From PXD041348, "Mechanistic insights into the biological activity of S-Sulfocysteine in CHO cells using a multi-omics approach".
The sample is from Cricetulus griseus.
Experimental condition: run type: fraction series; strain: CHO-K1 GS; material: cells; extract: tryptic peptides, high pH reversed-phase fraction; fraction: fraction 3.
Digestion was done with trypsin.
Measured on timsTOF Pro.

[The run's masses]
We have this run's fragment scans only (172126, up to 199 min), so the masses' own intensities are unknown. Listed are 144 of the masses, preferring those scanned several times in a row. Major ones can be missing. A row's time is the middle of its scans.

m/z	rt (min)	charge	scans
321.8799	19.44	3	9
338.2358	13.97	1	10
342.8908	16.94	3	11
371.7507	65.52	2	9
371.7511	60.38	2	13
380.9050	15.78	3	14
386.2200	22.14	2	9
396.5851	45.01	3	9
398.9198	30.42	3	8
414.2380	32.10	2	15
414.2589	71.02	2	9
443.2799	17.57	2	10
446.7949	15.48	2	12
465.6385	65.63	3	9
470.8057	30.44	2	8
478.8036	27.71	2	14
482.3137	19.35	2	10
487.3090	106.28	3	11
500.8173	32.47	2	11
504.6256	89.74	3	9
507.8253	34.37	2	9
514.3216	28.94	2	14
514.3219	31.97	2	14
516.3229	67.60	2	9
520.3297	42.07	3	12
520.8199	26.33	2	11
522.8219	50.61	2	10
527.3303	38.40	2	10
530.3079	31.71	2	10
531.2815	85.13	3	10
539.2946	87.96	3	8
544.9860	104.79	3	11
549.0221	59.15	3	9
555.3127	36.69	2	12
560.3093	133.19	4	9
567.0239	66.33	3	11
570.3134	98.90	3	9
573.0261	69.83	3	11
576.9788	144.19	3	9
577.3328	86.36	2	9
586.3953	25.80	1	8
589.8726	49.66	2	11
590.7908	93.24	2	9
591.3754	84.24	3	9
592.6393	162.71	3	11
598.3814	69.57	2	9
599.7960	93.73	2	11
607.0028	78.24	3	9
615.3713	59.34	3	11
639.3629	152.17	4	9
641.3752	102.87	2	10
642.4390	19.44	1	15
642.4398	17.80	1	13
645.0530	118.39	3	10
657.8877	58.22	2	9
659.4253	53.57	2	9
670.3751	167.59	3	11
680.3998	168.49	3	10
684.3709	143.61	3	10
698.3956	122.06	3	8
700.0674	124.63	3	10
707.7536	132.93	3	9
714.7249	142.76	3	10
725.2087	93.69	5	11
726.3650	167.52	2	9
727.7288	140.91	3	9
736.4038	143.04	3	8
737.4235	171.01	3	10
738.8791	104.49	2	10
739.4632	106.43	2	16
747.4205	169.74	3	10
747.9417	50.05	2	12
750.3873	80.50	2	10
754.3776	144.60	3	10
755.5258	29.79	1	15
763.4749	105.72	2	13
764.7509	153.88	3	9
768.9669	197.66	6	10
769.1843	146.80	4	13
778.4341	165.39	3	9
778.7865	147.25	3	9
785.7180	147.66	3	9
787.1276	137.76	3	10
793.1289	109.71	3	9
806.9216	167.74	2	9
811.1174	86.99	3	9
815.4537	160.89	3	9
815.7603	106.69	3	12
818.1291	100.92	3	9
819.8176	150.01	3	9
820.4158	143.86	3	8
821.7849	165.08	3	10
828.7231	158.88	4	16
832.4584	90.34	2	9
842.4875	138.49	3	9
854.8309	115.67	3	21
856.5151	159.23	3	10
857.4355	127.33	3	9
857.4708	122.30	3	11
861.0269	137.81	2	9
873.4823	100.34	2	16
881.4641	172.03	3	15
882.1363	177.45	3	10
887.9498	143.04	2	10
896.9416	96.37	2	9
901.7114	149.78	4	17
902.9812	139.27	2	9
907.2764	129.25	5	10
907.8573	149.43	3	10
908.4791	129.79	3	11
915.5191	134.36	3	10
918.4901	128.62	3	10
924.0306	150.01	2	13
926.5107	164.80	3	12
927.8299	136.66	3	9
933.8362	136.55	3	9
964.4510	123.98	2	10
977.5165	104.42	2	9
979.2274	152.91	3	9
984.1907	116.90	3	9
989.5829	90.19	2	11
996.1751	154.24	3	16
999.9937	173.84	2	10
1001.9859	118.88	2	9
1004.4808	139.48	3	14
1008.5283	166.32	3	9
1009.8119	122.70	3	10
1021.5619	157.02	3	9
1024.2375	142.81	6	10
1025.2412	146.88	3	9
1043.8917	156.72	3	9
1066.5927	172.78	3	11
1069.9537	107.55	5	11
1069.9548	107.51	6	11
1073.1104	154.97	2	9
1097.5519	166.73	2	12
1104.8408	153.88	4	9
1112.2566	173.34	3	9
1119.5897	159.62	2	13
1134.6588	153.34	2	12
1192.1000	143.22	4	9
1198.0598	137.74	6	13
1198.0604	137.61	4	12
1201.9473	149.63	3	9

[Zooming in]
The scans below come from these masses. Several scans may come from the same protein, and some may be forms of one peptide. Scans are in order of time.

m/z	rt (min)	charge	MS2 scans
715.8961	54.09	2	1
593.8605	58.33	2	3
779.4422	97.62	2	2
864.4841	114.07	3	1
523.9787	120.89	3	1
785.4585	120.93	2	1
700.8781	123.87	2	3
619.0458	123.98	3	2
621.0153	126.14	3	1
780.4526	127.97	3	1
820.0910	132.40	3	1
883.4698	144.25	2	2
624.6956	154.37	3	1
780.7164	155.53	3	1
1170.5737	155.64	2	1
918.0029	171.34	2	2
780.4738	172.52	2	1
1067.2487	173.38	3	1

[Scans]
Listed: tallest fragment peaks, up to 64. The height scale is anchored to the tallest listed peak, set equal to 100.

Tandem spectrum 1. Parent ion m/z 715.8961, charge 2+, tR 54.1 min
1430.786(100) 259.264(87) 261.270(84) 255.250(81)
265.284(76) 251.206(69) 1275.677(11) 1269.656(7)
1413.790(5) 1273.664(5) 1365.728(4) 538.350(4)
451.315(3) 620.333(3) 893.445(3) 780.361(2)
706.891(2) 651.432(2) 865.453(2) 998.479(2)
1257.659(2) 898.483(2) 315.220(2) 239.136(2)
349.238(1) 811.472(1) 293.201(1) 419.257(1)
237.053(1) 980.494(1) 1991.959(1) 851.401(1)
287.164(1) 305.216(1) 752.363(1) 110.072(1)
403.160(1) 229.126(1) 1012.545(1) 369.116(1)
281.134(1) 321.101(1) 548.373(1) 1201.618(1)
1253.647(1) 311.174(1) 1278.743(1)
Marked peaks: prec at 1430.79; y2 at 538.35; y1 at 451.32; b3 at 620.33; b5 at 893.45; b4 at 780.36; prec-H2O^2 at 706.89; y3 at 651.43; a5 at 865.45; y5 at 898.48; y4 at 811.47; b1 at 419.26; b6 at 980.49; whole tag at 305.22; a4 at 752.36; y6 at 1012.55
Top candidate: (+304.21)-NNSC(+57.02)LSK(+304.21)
How sure: 0.90
Protein: Inhibitor of nuclear factor kappa-B kinase subunit beta (Ikbkb, A0A8C2MFN1)

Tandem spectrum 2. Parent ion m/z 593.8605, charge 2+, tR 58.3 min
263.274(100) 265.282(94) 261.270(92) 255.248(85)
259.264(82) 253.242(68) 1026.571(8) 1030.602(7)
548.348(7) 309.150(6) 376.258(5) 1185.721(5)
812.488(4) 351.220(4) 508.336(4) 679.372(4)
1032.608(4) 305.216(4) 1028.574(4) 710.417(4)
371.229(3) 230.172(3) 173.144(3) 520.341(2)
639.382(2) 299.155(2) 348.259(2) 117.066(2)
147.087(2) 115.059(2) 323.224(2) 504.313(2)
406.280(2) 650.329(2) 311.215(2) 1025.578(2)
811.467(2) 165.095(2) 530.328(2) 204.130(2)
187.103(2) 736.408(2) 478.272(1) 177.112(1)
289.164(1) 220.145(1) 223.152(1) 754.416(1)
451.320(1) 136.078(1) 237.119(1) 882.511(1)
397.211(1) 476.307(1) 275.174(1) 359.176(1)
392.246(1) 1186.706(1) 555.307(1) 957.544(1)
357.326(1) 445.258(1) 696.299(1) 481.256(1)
Marked peaks: -
Top candidate: no peptide assigned

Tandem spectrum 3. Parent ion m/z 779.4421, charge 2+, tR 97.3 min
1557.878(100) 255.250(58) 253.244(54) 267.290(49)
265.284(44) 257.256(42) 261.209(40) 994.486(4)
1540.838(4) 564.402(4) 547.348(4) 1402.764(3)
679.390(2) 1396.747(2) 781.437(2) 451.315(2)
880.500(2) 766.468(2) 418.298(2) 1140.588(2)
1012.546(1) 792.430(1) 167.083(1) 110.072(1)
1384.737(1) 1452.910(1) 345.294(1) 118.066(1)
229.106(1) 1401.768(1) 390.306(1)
Marked peaks: prec at 1557.88; y1 at 451.32; y4 at 766.47; b1 at 418.30; y7 at 1140.59; y6 at 1012.55; b4 at 792.43; a1 at 390.31
Top candidate: (+304.21)-LQMDSVEK(+304.21)
How sure: 0.65
Protein: Costars family protein ABRACL (I79_001970, G3GW53), if the peptide is right

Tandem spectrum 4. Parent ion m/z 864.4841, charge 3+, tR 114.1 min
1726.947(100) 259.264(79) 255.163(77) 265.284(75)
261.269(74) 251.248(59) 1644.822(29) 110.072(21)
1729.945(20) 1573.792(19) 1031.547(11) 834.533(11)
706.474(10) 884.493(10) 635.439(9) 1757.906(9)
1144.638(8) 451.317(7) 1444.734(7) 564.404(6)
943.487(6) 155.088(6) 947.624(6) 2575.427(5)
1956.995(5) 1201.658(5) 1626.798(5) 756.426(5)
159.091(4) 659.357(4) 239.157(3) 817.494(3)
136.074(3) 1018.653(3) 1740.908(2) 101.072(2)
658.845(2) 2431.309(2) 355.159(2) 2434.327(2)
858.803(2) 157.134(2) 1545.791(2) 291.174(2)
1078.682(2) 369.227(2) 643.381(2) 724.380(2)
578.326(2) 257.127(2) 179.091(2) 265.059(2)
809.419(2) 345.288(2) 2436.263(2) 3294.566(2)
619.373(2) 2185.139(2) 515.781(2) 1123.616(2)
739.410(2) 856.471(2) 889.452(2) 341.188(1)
Marked peaks: b13 at 1644.82; H immonium at 110.07; b12 at 1573.79; b7 at 1031.55; y5 at 834.53; y4 at 706.47; b6 at 884.49; y3 at 635.44; b14 at 1757.91; b8 at 1144.64; y1 at 451.32; b11 at 1444.73; y2 at 564.40; b15^2 at 943.49; y6 at 947.62; b16 at 1957.00; b9 at 1201.66; b13-H2O at 1626.80; b5 at 756.43; y7 at 1018.65; Q immonium at 101.07; b10^2 at 658.85; prec-NH3^3 at 858.80; a12 at 1545.79; b4 at 619.37
Top candidate: (+304.21)-AVGSHQFLGDQEAIQAAIK(+304.21)
How sure: 0.99
Protein: Phosphoglycerate mutase (Bpgm, G3IE24)

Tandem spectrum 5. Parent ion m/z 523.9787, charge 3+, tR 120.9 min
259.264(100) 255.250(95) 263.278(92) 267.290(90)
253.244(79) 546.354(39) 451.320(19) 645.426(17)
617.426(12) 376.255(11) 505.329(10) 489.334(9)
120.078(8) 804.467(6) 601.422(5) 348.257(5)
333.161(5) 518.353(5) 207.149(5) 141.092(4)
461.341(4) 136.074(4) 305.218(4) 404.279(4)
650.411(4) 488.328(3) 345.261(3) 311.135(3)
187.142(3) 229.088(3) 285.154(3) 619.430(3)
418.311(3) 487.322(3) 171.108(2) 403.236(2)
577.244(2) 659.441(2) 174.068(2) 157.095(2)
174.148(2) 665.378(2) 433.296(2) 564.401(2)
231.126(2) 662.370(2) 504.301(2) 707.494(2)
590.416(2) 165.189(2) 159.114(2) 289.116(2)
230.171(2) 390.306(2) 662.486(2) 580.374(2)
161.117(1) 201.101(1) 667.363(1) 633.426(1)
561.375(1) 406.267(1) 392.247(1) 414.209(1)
Marked peaks: b3 at 546.35; y1 at 451.32; b4 at 645.43; a4 at 617.43; b1 at 376.26; b2 at 489.33; a1 at 348.26; a3 at 518.35; a2 at 461.34; y2 at 564.40
Top candidate: (+304.21)-ALGVMDDLK(+304.21)
How sure: 0.98
Protein: Alpha-1,3-mannosyl-glycoprotein 2-beta-N-acetylglucosaminyltransferase (Mgat1, Q924C0)

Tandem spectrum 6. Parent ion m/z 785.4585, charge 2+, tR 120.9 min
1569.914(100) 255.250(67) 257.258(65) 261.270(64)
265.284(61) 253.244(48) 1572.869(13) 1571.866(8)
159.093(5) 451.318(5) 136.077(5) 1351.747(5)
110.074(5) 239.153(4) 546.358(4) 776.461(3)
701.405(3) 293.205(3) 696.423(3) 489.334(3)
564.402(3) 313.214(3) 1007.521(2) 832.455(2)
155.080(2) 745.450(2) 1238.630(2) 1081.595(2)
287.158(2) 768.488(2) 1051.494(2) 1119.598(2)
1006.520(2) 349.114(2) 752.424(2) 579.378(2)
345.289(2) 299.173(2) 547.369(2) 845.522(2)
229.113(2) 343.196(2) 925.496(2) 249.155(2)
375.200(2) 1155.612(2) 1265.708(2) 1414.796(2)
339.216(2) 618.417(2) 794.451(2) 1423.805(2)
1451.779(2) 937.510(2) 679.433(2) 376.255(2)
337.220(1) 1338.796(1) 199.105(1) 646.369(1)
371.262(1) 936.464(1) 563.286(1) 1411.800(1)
The same neutral mass as scan 5, at another charge and at about the same time. Shared peaks include that scan's b1, b2, b3, y1 and y2.
Marked peaks: prec at 1569.91; y1 at 451.32; b3 at 546.36; b5 at 776.46; b2 at 489.33; y2 at 564.40; y6-NH3 at 1007.52; y7 at 1081.60; b8 at 1119.60; b7 at 1006.52; y2-NH3 at 547.37; y5 at 925.50; y4 at 794.45; y3 at 679.43; b1 at 376.26
Top candidate: (+304.21)-ALGVMDDLK(+304.21)
How sure: 0.90
Protein: Alpha-1,3-mannosyl-glycoprotein 2-beta-N-acetylglucosaminyltransferase (Mgat1, Q924C0)

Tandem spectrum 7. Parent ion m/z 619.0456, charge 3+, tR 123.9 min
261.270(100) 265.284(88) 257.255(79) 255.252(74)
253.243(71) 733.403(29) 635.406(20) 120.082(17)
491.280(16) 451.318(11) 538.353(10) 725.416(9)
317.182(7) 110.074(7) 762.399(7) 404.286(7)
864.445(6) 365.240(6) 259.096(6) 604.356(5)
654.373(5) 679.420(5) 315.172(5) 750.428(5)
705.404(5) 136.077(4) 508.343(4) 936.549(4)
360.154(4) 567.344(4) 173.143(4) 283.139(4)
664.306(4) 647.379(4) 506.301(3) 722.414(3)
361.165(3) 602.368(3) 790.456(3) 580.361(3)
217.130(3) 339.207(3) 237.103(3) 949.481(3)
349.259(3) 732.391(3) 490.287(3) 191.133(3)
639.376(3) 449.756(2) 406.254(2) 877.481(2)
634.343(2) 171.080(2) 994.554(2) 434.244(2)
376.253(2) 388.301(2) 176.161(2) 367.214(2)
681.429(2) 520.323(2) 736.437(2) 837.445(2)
Marked peaks: y1 at 451.32; b4 at 725.42; b1 at 404.29; b3 at 654.37; y3 at 679.42; Y immonium at 136.08; b2 at 567.34; y4-NH3 at 790.46; y2 at 580.36
Top candidate: (+304.21)-VYSAPLLQVEK(+304.21)
How sure: 0.65
Protein: Alpha-1,3-mannosyl-glycoprotein 2-beta-N-acetylglucosaminyltransferase (Mgat1, Q924C0), if the peptide is right
Probable co-eluting peptide: (+304.21)-ADIEMPFDPSK(+304.21) (3+), giving b2 at 491.28; y2 at 538.35; b3 at 604.36; y3 at 635.41; b4 at 733.40; y4 at 750.43; b5 at 864.45; y6 at 994.55

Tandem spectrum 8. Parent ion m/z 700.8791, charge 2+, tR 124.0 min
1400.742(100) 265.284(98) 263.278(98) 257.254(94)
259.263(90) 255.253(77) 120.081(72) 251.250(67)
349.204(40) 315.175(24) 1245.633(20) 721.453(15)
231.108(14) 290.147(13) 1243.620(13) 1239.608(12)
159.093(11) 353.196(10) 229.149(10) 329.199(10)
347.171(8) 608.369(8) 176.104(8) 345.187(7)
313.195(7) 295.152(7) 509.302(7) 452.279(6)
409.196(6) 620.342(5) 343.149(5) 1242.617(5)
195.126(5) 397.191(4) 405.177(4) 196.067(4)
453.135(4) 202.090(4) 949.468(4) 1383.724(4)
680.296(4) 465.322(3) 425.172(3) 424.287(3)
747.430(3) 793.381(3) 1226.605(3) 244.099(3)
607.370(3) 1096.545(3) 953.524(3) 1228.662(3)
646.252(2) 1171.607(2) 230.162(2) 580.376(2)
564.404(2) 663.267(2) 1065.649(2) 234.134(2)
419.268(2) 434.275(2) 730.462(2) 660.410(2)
Marked peaks: prec at 1400.74; F immonium at 120.08; b4 at 721.45; y2 at 290.15; b3 at 608.37; b2 at 509.30; b1 at 452.28; y6^2 at 397.19; y8 at 949.47; y5 at 680.30; a1 at 424.29; y6 at 793.38; a3 at 580.38; y5-NH3 at 663.27
Top candidate: (+304.21)-FGVLFQDDR
How sure: 0.90
Protein: Costars family protein ABRACL (I79_001970, G3GW53)

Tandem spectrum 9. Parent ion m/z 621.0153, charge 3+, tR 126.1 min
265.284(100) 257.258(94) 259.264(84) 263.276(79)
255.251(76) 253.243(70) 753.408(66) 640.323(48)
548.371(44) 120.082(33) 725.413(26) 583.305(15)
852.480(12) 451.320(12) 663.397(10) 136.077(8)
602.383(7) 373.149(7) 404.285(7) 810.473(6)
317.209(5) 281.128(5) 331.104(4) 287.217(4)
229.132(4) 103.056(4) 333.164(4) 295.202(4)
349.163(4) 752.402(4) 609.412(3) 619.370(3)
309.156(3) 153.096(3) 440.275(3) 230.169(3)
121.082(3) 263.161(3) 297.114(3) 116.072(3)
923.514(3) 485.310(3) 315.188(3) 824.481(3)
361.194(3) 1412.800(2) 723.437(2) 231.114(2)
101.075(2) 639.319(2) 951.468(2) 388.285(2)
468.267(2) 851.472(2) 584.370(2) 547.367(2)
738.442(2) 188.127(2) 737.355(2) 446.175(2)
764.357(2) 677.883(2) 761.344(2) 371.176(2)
Marked peaks: b4 at 753.41; b3 at 640.32; y2 at 548.37; F immonium at 120.08; a4 at 725.41; b2 at 583.31; b5 at 852.48; y1 at 451.32; y3 at 663.40; Y immonium at 136.08; y4 at 810.47; a1 at 440.28; b6 at 923.51; a5 at 824.48
Top candidate: (+304.21)-YDGLVAQFDPK(+304.21)
How sure: 0.99
Protein: histidine--tRNA ligase (Hars2, A0A8C2LW71)

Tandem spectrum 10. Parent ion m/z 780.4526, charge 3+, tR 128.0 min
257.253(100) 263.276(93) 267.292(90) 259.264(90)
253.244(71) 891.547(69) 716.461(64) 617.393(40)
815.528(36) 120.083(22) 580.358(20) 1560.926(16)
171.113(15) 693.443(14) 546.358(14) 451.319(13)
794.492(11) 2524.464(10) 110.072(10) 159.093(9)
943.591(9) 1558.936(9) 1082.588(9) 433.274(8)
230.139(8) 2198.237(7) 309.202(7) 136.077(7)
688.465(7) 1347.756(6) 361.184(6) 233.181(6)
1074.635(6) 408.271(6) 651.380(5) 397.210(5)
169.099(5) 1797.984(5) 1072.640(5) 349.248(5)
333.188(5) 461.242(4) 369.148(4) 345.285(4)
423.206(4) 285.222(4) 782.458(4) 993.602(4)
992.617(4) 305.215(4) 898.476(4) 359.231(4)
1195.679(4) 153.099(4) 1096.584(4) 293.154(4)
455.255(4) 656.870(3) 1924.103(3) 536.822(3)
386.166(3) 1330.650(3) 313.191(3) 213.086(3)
Marked peaks: y5 at 891.55; b4 at 716.46; b3 at 617.39; b5 at 815.53; F immonium at 120.08; y2 at 580.36; y3 at 693.44; b2 at 546.36; y1 at 451.32; y4 at 794.49; b6 at 943.59; b1 at 433.27; a4 at 688.47; b9 at 1347.76; b7 at 1072.64; whole tag at 305.22; int(QEQ) at 386.17
Top candidate: (+304.21)-QIAVVQEQFTPTLEK(+304.21)
How sure: 0.99
Protein: Citramalyl-CoA lyase, mitochondrial (Clybl, A0A8C2MKV0)

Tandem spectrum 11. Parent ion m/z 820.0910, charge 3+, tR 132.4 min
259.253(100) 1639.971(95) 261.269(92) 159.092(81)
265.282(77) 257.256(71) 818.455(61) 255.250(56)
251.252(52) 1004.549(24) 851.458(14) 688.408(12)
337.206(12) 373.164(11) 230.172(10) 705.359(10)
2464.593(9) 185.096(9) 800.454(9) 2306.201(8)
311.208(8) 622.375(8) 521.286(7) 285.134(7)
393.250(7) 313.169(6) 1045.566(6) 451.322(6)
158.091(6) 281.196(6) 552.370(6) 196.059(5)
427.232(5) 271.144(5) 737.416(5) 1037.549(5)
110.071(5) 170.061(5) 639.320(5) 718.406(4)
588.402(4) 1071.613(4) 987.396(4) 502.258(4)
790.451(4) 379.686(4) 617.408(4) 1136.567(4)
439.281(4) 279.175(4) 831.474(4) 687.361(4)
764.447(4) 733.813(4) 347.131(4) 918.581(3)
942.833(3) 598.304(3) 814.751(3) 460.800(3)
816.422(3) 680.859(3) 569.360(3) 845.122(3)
Marked peaks: W immonium at 159.09; b5 at 818.46; b6 at 1004.55; y5 at 851.46; b5-H2O at 800.45; y3 at 622.38; b2 at 521.29; y1 at 451.32; y4 at 737.42; y6 at 1037.55; y9-NH3^2 at 639.32; b4-H2O at 687.36; y8^2 at 598.30
Top candidate: (+304.21)-TDPSLWC(+57.02)VSAWNDNGK(+304.21)
How sure: 0.90
Protein: Alpha-1,3-mannosyl-glycoprotein 2-beta-N-acetylglucosaminyltransferase (Mgat1, Q924C0)

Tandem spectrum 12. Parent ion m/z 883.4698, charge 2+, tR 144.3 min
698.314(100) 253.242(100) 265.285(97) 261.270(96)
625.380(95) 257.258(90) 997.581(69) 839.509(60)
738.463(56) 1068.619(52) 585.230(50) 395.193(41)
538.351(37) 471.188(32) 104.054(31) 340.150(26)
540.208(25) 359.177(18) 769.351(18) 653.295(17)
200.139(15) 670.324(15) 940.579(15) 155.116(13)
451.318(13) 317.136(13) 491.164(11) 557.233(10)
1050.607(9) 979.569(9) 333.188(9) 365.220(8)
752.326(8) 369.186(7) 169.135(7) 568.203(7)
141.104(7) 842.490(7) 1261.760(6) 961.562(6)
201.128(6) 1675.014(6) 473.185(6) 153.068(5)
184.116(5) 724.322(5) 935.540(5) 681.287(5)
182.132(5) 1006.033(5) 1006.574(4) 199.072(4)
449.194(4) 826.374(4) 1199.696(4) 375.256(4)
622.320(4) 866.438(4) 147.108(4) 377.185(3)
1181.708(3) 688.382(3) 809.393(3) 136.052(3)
Marked peaks: -
Top candidate: none found

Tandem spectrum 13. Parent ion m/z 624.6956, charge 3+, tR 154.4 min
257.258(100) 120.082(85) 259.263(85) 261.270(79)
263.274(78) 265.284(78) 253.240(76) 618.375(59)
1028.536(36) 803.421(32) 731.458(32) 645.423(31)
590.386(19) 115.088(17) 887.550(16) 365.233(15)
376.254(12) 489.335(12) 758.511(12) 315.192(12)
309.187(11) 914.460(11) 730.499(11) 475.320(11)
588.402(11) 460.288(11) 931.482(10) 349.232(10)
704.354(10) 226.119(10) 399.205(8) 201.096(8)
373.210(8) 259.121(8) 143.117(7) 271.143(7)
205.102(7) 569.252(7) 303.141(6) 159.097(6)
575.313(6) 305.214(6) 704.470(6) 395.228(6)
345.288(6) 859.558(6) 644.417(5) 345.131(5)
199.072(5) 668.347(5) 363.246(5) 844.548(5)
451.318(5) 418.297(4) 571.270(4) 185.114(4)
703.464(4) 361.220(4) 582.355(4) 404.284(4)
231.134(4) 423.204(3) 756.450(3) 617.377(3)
Marked peaks: b3 at 618.38; y9 at 1028.54; y7 at 803.42; b4 at 731.46; a3 at 590.39; b1 at 376.25; b2 at 489.34; y8-NH3 at 914.46; y4 at 460.29; y8 at 931.48; y6 at 704.35; int(PQVED) at 569.25; y5 at 575.31; whole tag at 305.21; b5 at 844.55; a4 at 703.46; y3 at 361.22
Top candidate: (+304.21)-ALELLPQVEDVVSR
How sure: 0.99
Protein: Inhibitor of nuclear factor kappa-B kinase subunit beta (Ikbkb, A0A8C2MFN1)

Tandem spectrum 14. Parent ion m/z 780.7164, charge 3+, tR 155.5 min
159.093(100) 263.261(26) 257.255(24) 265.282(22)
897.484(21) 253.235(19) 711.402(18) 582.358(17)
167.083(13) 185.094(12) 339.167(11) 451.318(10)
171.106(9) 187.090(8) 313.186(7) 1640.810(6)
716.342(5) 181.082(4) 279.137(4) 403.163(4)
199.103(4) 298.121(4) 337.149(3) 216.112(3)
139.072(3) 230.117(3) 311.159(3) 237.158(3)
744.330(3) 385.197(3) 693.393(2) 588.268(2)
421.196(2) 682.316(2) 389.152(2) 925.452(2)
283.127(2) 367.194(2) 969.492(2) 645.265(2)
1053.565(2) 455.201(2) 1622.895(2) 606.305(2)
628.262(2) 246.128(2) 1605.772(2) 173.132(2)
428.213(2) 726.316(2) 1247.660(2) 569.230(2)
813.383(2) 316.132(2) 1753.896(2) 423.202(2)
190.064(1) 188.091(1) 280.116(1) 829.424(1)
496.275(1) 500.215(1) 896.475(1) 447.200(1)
Marked peaks: W immonium at 159.09; y4 at 897.48; y3 at 711.40; y2 at 582.36; int(SP-H2O) at 167.08; int(SP) at 185.09; y1 at 451.32; y11 at 1640.81; b3 at 403.16; b2-H2O at 298.12; y3-H2O at 693.39; b6-H2O at 682.32; y14^2 at 969.49; int(PTQTC(+57.02)G) at 645.27; y6 at 1053.57; int(PTQT) at 428.21; b5-H2O at 569.23; b2 at 316.13; y12 at 1753.90; int(PSLPT) at 496.28; b4 at 500.22
Top candidate: (+42.01)-SWSPSLPTQTC(+57.02)GVWEMK(+304.21)
How sure: 0.99
Protein: Inhibitor of nuclear factor kappa-B kinase subunit beta (Ikbkb, A0A8C2MFN1)

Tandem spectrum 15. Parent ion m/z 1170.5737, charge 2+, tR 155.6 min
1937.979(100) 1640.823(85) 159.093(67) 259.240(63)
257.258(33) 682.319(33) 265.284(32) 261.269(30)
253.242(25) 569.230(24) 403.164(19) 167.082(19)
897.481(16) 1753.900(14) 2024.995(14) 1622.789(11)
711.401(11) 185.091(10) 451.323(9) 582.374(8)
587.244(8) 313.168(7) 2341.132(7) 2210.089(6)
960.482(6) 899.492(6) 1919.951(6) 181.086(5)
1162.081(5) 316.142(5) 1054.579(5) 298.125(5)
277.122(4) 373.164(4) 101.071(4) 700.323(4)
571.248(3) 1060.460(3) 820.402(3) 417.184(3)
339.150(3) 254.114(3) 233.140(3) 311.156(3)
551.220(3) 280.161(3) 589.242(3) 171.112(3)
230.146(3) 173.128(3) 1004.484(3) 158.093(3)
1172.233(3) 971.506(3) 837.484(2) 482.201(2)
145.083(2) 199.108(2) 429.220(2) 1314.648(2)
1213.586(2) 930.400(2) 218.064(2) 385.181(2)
The same neutral mass as scan 14, at another charge and at about the same time. The peaks in common include scan 14's b3, y1, y3, y4, y11 and y12.
Marked peaks: y14 at 1937.98; y11 at 1640.82; W immonium at 159.09; b6-H2O at 682.32; b5-H2O at 569.23; b3 at 403.16; int(SP-H2O) at 167.08; y4 at 897.48; y12 at 1753.90; y15 at 2025.00; y11-H2O at 1622.79; y3 at 711.40; int(SP) at 185.09; y1 at 451.32; b5 at 587.24; y14-H2O^2 at 960.48; y14-H2O at 1919.95; Q immonium at 101.07; b6 at 700.32; int(PT-CO) at 171.11; y15-NH3^2 at 1004.48; b4-H2O at 482.20; int(PT) at 199.11; y8 at 1314.65; y7 at 1213.59
Top candidate: (+42.01)-SWSPSLPTQTC(+57.02)GVWEMK(+304.21)
How sure: 0.99
Protein: Inhibitor of nuclear factor kappa-B kinase subunit beta (Ikbkb, A0A8C2MFN1)

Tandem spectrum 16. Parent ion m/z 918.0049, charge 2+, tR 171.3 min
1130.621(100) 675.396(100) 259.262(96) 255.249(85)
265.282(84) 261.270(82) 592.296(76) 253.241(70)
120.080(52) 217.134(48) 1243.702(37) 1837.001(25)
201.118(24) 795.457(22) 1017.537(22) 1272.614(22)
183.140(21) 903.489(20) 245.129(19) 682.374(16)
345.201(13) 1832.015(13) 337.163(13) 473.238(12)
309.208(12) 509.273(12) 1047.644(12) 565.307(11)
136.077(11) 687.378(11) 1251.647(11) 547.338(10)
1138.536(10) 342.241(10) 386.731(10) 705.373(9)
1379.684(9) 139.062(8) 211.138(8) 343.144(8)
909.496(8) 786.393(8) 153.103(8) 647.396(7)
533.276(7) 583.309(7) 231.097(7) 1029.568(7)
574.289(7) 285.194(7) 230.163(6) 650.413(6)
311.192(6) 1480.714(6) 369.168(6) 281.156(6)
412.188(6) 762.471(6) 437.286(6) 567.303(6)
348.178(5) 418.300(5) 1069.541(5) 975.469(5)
Marked peaks: b7 at 1130.62; b3 at 675.40; y5 at 592.30; F immonium at 120.08; b8 at 1243.70; b6 at 1017.54; b5 at 903.49; int(PFVE) at 473.24; y6-H2O at 687.38; b2 at 547.34; y6 at 705.37; int(PMN) at 343.14; prec-NH3^2 at 909.50; a3 at 647.40; y2-H2O at 231.10; y5-H2O at 574.29; y3 at 348.18; b1 at 418.30
Top candidate: (+304.21)-LEQPMNLIPFVET
How sure: 0.99
Protein: Citramalyl-CoA lyase, mitochondrial (Clybl, A0A8C2MKV0)

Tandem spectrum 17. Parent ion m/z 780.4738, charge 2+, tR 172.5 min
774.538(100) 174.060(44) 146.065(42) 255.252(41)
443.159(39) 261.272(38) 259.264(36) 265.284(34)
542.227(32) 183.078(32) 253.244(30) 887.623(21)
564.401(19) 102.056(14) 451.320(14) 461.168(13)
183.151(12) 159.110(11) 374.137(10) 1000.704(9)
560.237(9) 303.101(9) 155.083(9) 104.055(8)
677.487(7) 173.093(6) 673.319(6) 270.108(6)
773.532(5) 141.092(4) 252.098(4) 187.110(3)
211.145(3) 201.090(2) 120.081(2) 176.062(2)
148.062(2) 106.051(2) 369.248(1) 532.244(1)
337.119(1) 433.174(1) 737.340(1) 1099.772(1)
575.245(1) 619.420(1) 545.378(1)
Marked peaks: y4 at 774.54; b1 at 174.06; a1 at 146.07; b4-H2O at 443.16; b5-H2O at 542.23; y5 at 887.62; y2 at 564.40; E immonium at 102.06; y1 at 451.32; b4 at 461.17; b3 at 374.14; y6 at 1000.70; b5 at 560.24; b2 at 303.10; M immonium at 104.06; y3 at 677.49; b6 at 673.32; int(LP) at 211.15; a5 at 532.24; a4 at 433.17; y7 at 1099.77
Top candidate: (+42.01)-MEASVILPILK(+304.21)
How sure: 0.99
Protein: SEC14 domain and spectrin repeat-containing protein 1 (Sestd1, G3HAC7)

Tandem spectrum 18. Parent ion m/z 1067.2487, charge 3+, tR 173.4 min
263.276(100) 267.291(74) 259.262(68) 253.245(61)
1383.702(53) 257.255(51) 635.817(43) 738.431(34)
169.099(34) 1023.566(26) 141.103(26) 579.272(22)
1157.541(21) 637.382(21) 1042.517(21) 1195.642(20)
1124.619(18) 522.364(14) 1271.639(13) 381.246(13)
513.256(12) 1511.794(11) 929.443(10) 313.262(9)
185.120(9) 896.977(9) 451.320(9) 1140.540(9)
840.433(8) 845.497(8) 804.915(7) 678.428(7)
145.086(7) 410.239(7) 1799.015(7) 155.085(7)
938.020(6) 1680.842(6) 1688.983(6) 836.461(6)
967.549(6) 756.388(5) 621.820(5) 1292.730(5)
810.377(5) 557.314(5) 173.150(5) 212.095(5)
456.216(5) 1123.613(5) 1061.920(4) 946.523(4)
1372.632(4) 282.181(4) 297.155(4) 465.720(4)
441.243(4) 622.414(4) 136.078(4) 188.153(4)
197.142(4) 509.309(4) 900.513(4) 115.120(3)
Marked peaks: b9 at 1383.70; y4 at 738.43; y7 at 1023.57; b7 at 1157.54; y3 at 637.38; b6 at 1042.52; y9 at 1195.64; y8 at 1124.62; y2 at 522.36; b10 at 1511.79; b5 at 929.44; y1 at 451.32; int(IQPA) at 410.24; y15-H2O at 1799.02; y14 at 1688.98; b4-H2O at 810.38; int(PAL) at 282.18; int(QPA) at 297.16; y15-NH3^2 at 900.51
Top candidate: (+304.21)-FC(+57.02)SETIDIIQPALVLATGDLTDAK(+304.21)
How sure: 0.99
Protein: Transmembrane protein 62 (Tmem62, A0A8C2MJF2)

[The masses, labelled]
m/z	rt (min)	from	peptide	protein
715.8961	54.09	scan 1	(+304.21)-NNSC(+57.02)LSK(+304.21)	Ikbkb
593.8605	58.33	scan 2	unlabelled	-
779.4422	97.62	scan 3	(+304.21)-LQMDSVEK(+304.21) (uncertain)	Costars family protein ABRACL (G3GW53), if the peptide is right
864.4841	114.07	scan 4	(+304.21)-AVGSHQFLGDQEAIQAAIK(+304.21)	Bpgm
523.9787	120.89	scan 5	(+304.21)-ALGVMDDLK(+304.21)	Mgat1
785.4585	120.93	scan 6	(+304.21)-ALGVMDDLK(+304.21)	Mgat1
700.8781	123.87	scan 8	(+304.21)-FGVLFQDDR	Costars family protein ABRACL (G3GW53)
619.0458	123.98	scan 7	(+304.21)-VYSAPLLQVEK(+304.21) (uncertain)	Mgat1, if the peptide is right
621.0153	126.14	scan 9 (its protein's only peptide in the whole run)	(+304.21)-YDGLVAQFDPK(+304.21)	Hars2 (rests on one peptide)
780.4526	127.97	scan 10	(+304.21)-QIAVVQEQFTPTLEK(+304.21)	Clybl
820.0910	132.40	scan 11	(+304.21)-TDPSLWC(+57.02)VSAWNDNGK(+304.21)	Mgat1
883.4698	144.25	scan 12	unlabelled	-
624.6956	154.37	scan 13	(+304.21)-ALELLPQVEDVVSR	Ikbkb
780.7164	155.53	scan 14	(+42.01)-SWSPSLPTQTC(+57.02)GVWEMK(+304.21)	Ikbkb
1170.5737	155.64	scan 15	(+42.01)-SWSPSLPTQTC(+57.02)GVWEMK(+304.21)	Ikbkb
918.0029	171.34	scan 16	(+304.21)-LEQPMNLIPFVET	Clybl
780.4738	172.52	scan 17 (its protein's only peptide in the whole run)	(+42.01)-MEASVILPILK(+304.21)	Sestd1 (rests on one peptide)
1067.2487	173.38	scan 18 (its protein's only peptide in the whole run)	(+304.21)-FC(+57.02)SETIDIIQPALVLATGDLTDAK(+304.21)	Tmem62 (rests on one peptide)

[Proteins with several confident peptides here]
- Scans 1, 13, 14 and 15: 3 peptides of Inhibitor of nuclear factor kappa-B kinase subunit beta (Ikbkb, A0A8C2MFN1). These scans cover residues 2-18, 461-467 and 622-635 of its 757 residues.
- Scans 5, 6 and 11: 2 peptides of Alpha-1,3-mannosyl-glycoprotein 2-beta-N-acetylglucosaminyltransferase (Mgat1, Q924C0). These scans cover residues 233-248 and 402-410 of its 447 residues. Scan 7 may belong here too.
- Scans 10 and 16: 2 peptides of Citramalyl-CoA lyase, mitochondrial (Clybl, A0A8C2MKV0). These scans cover residues 158-170 and 274-288 of its 338 residues.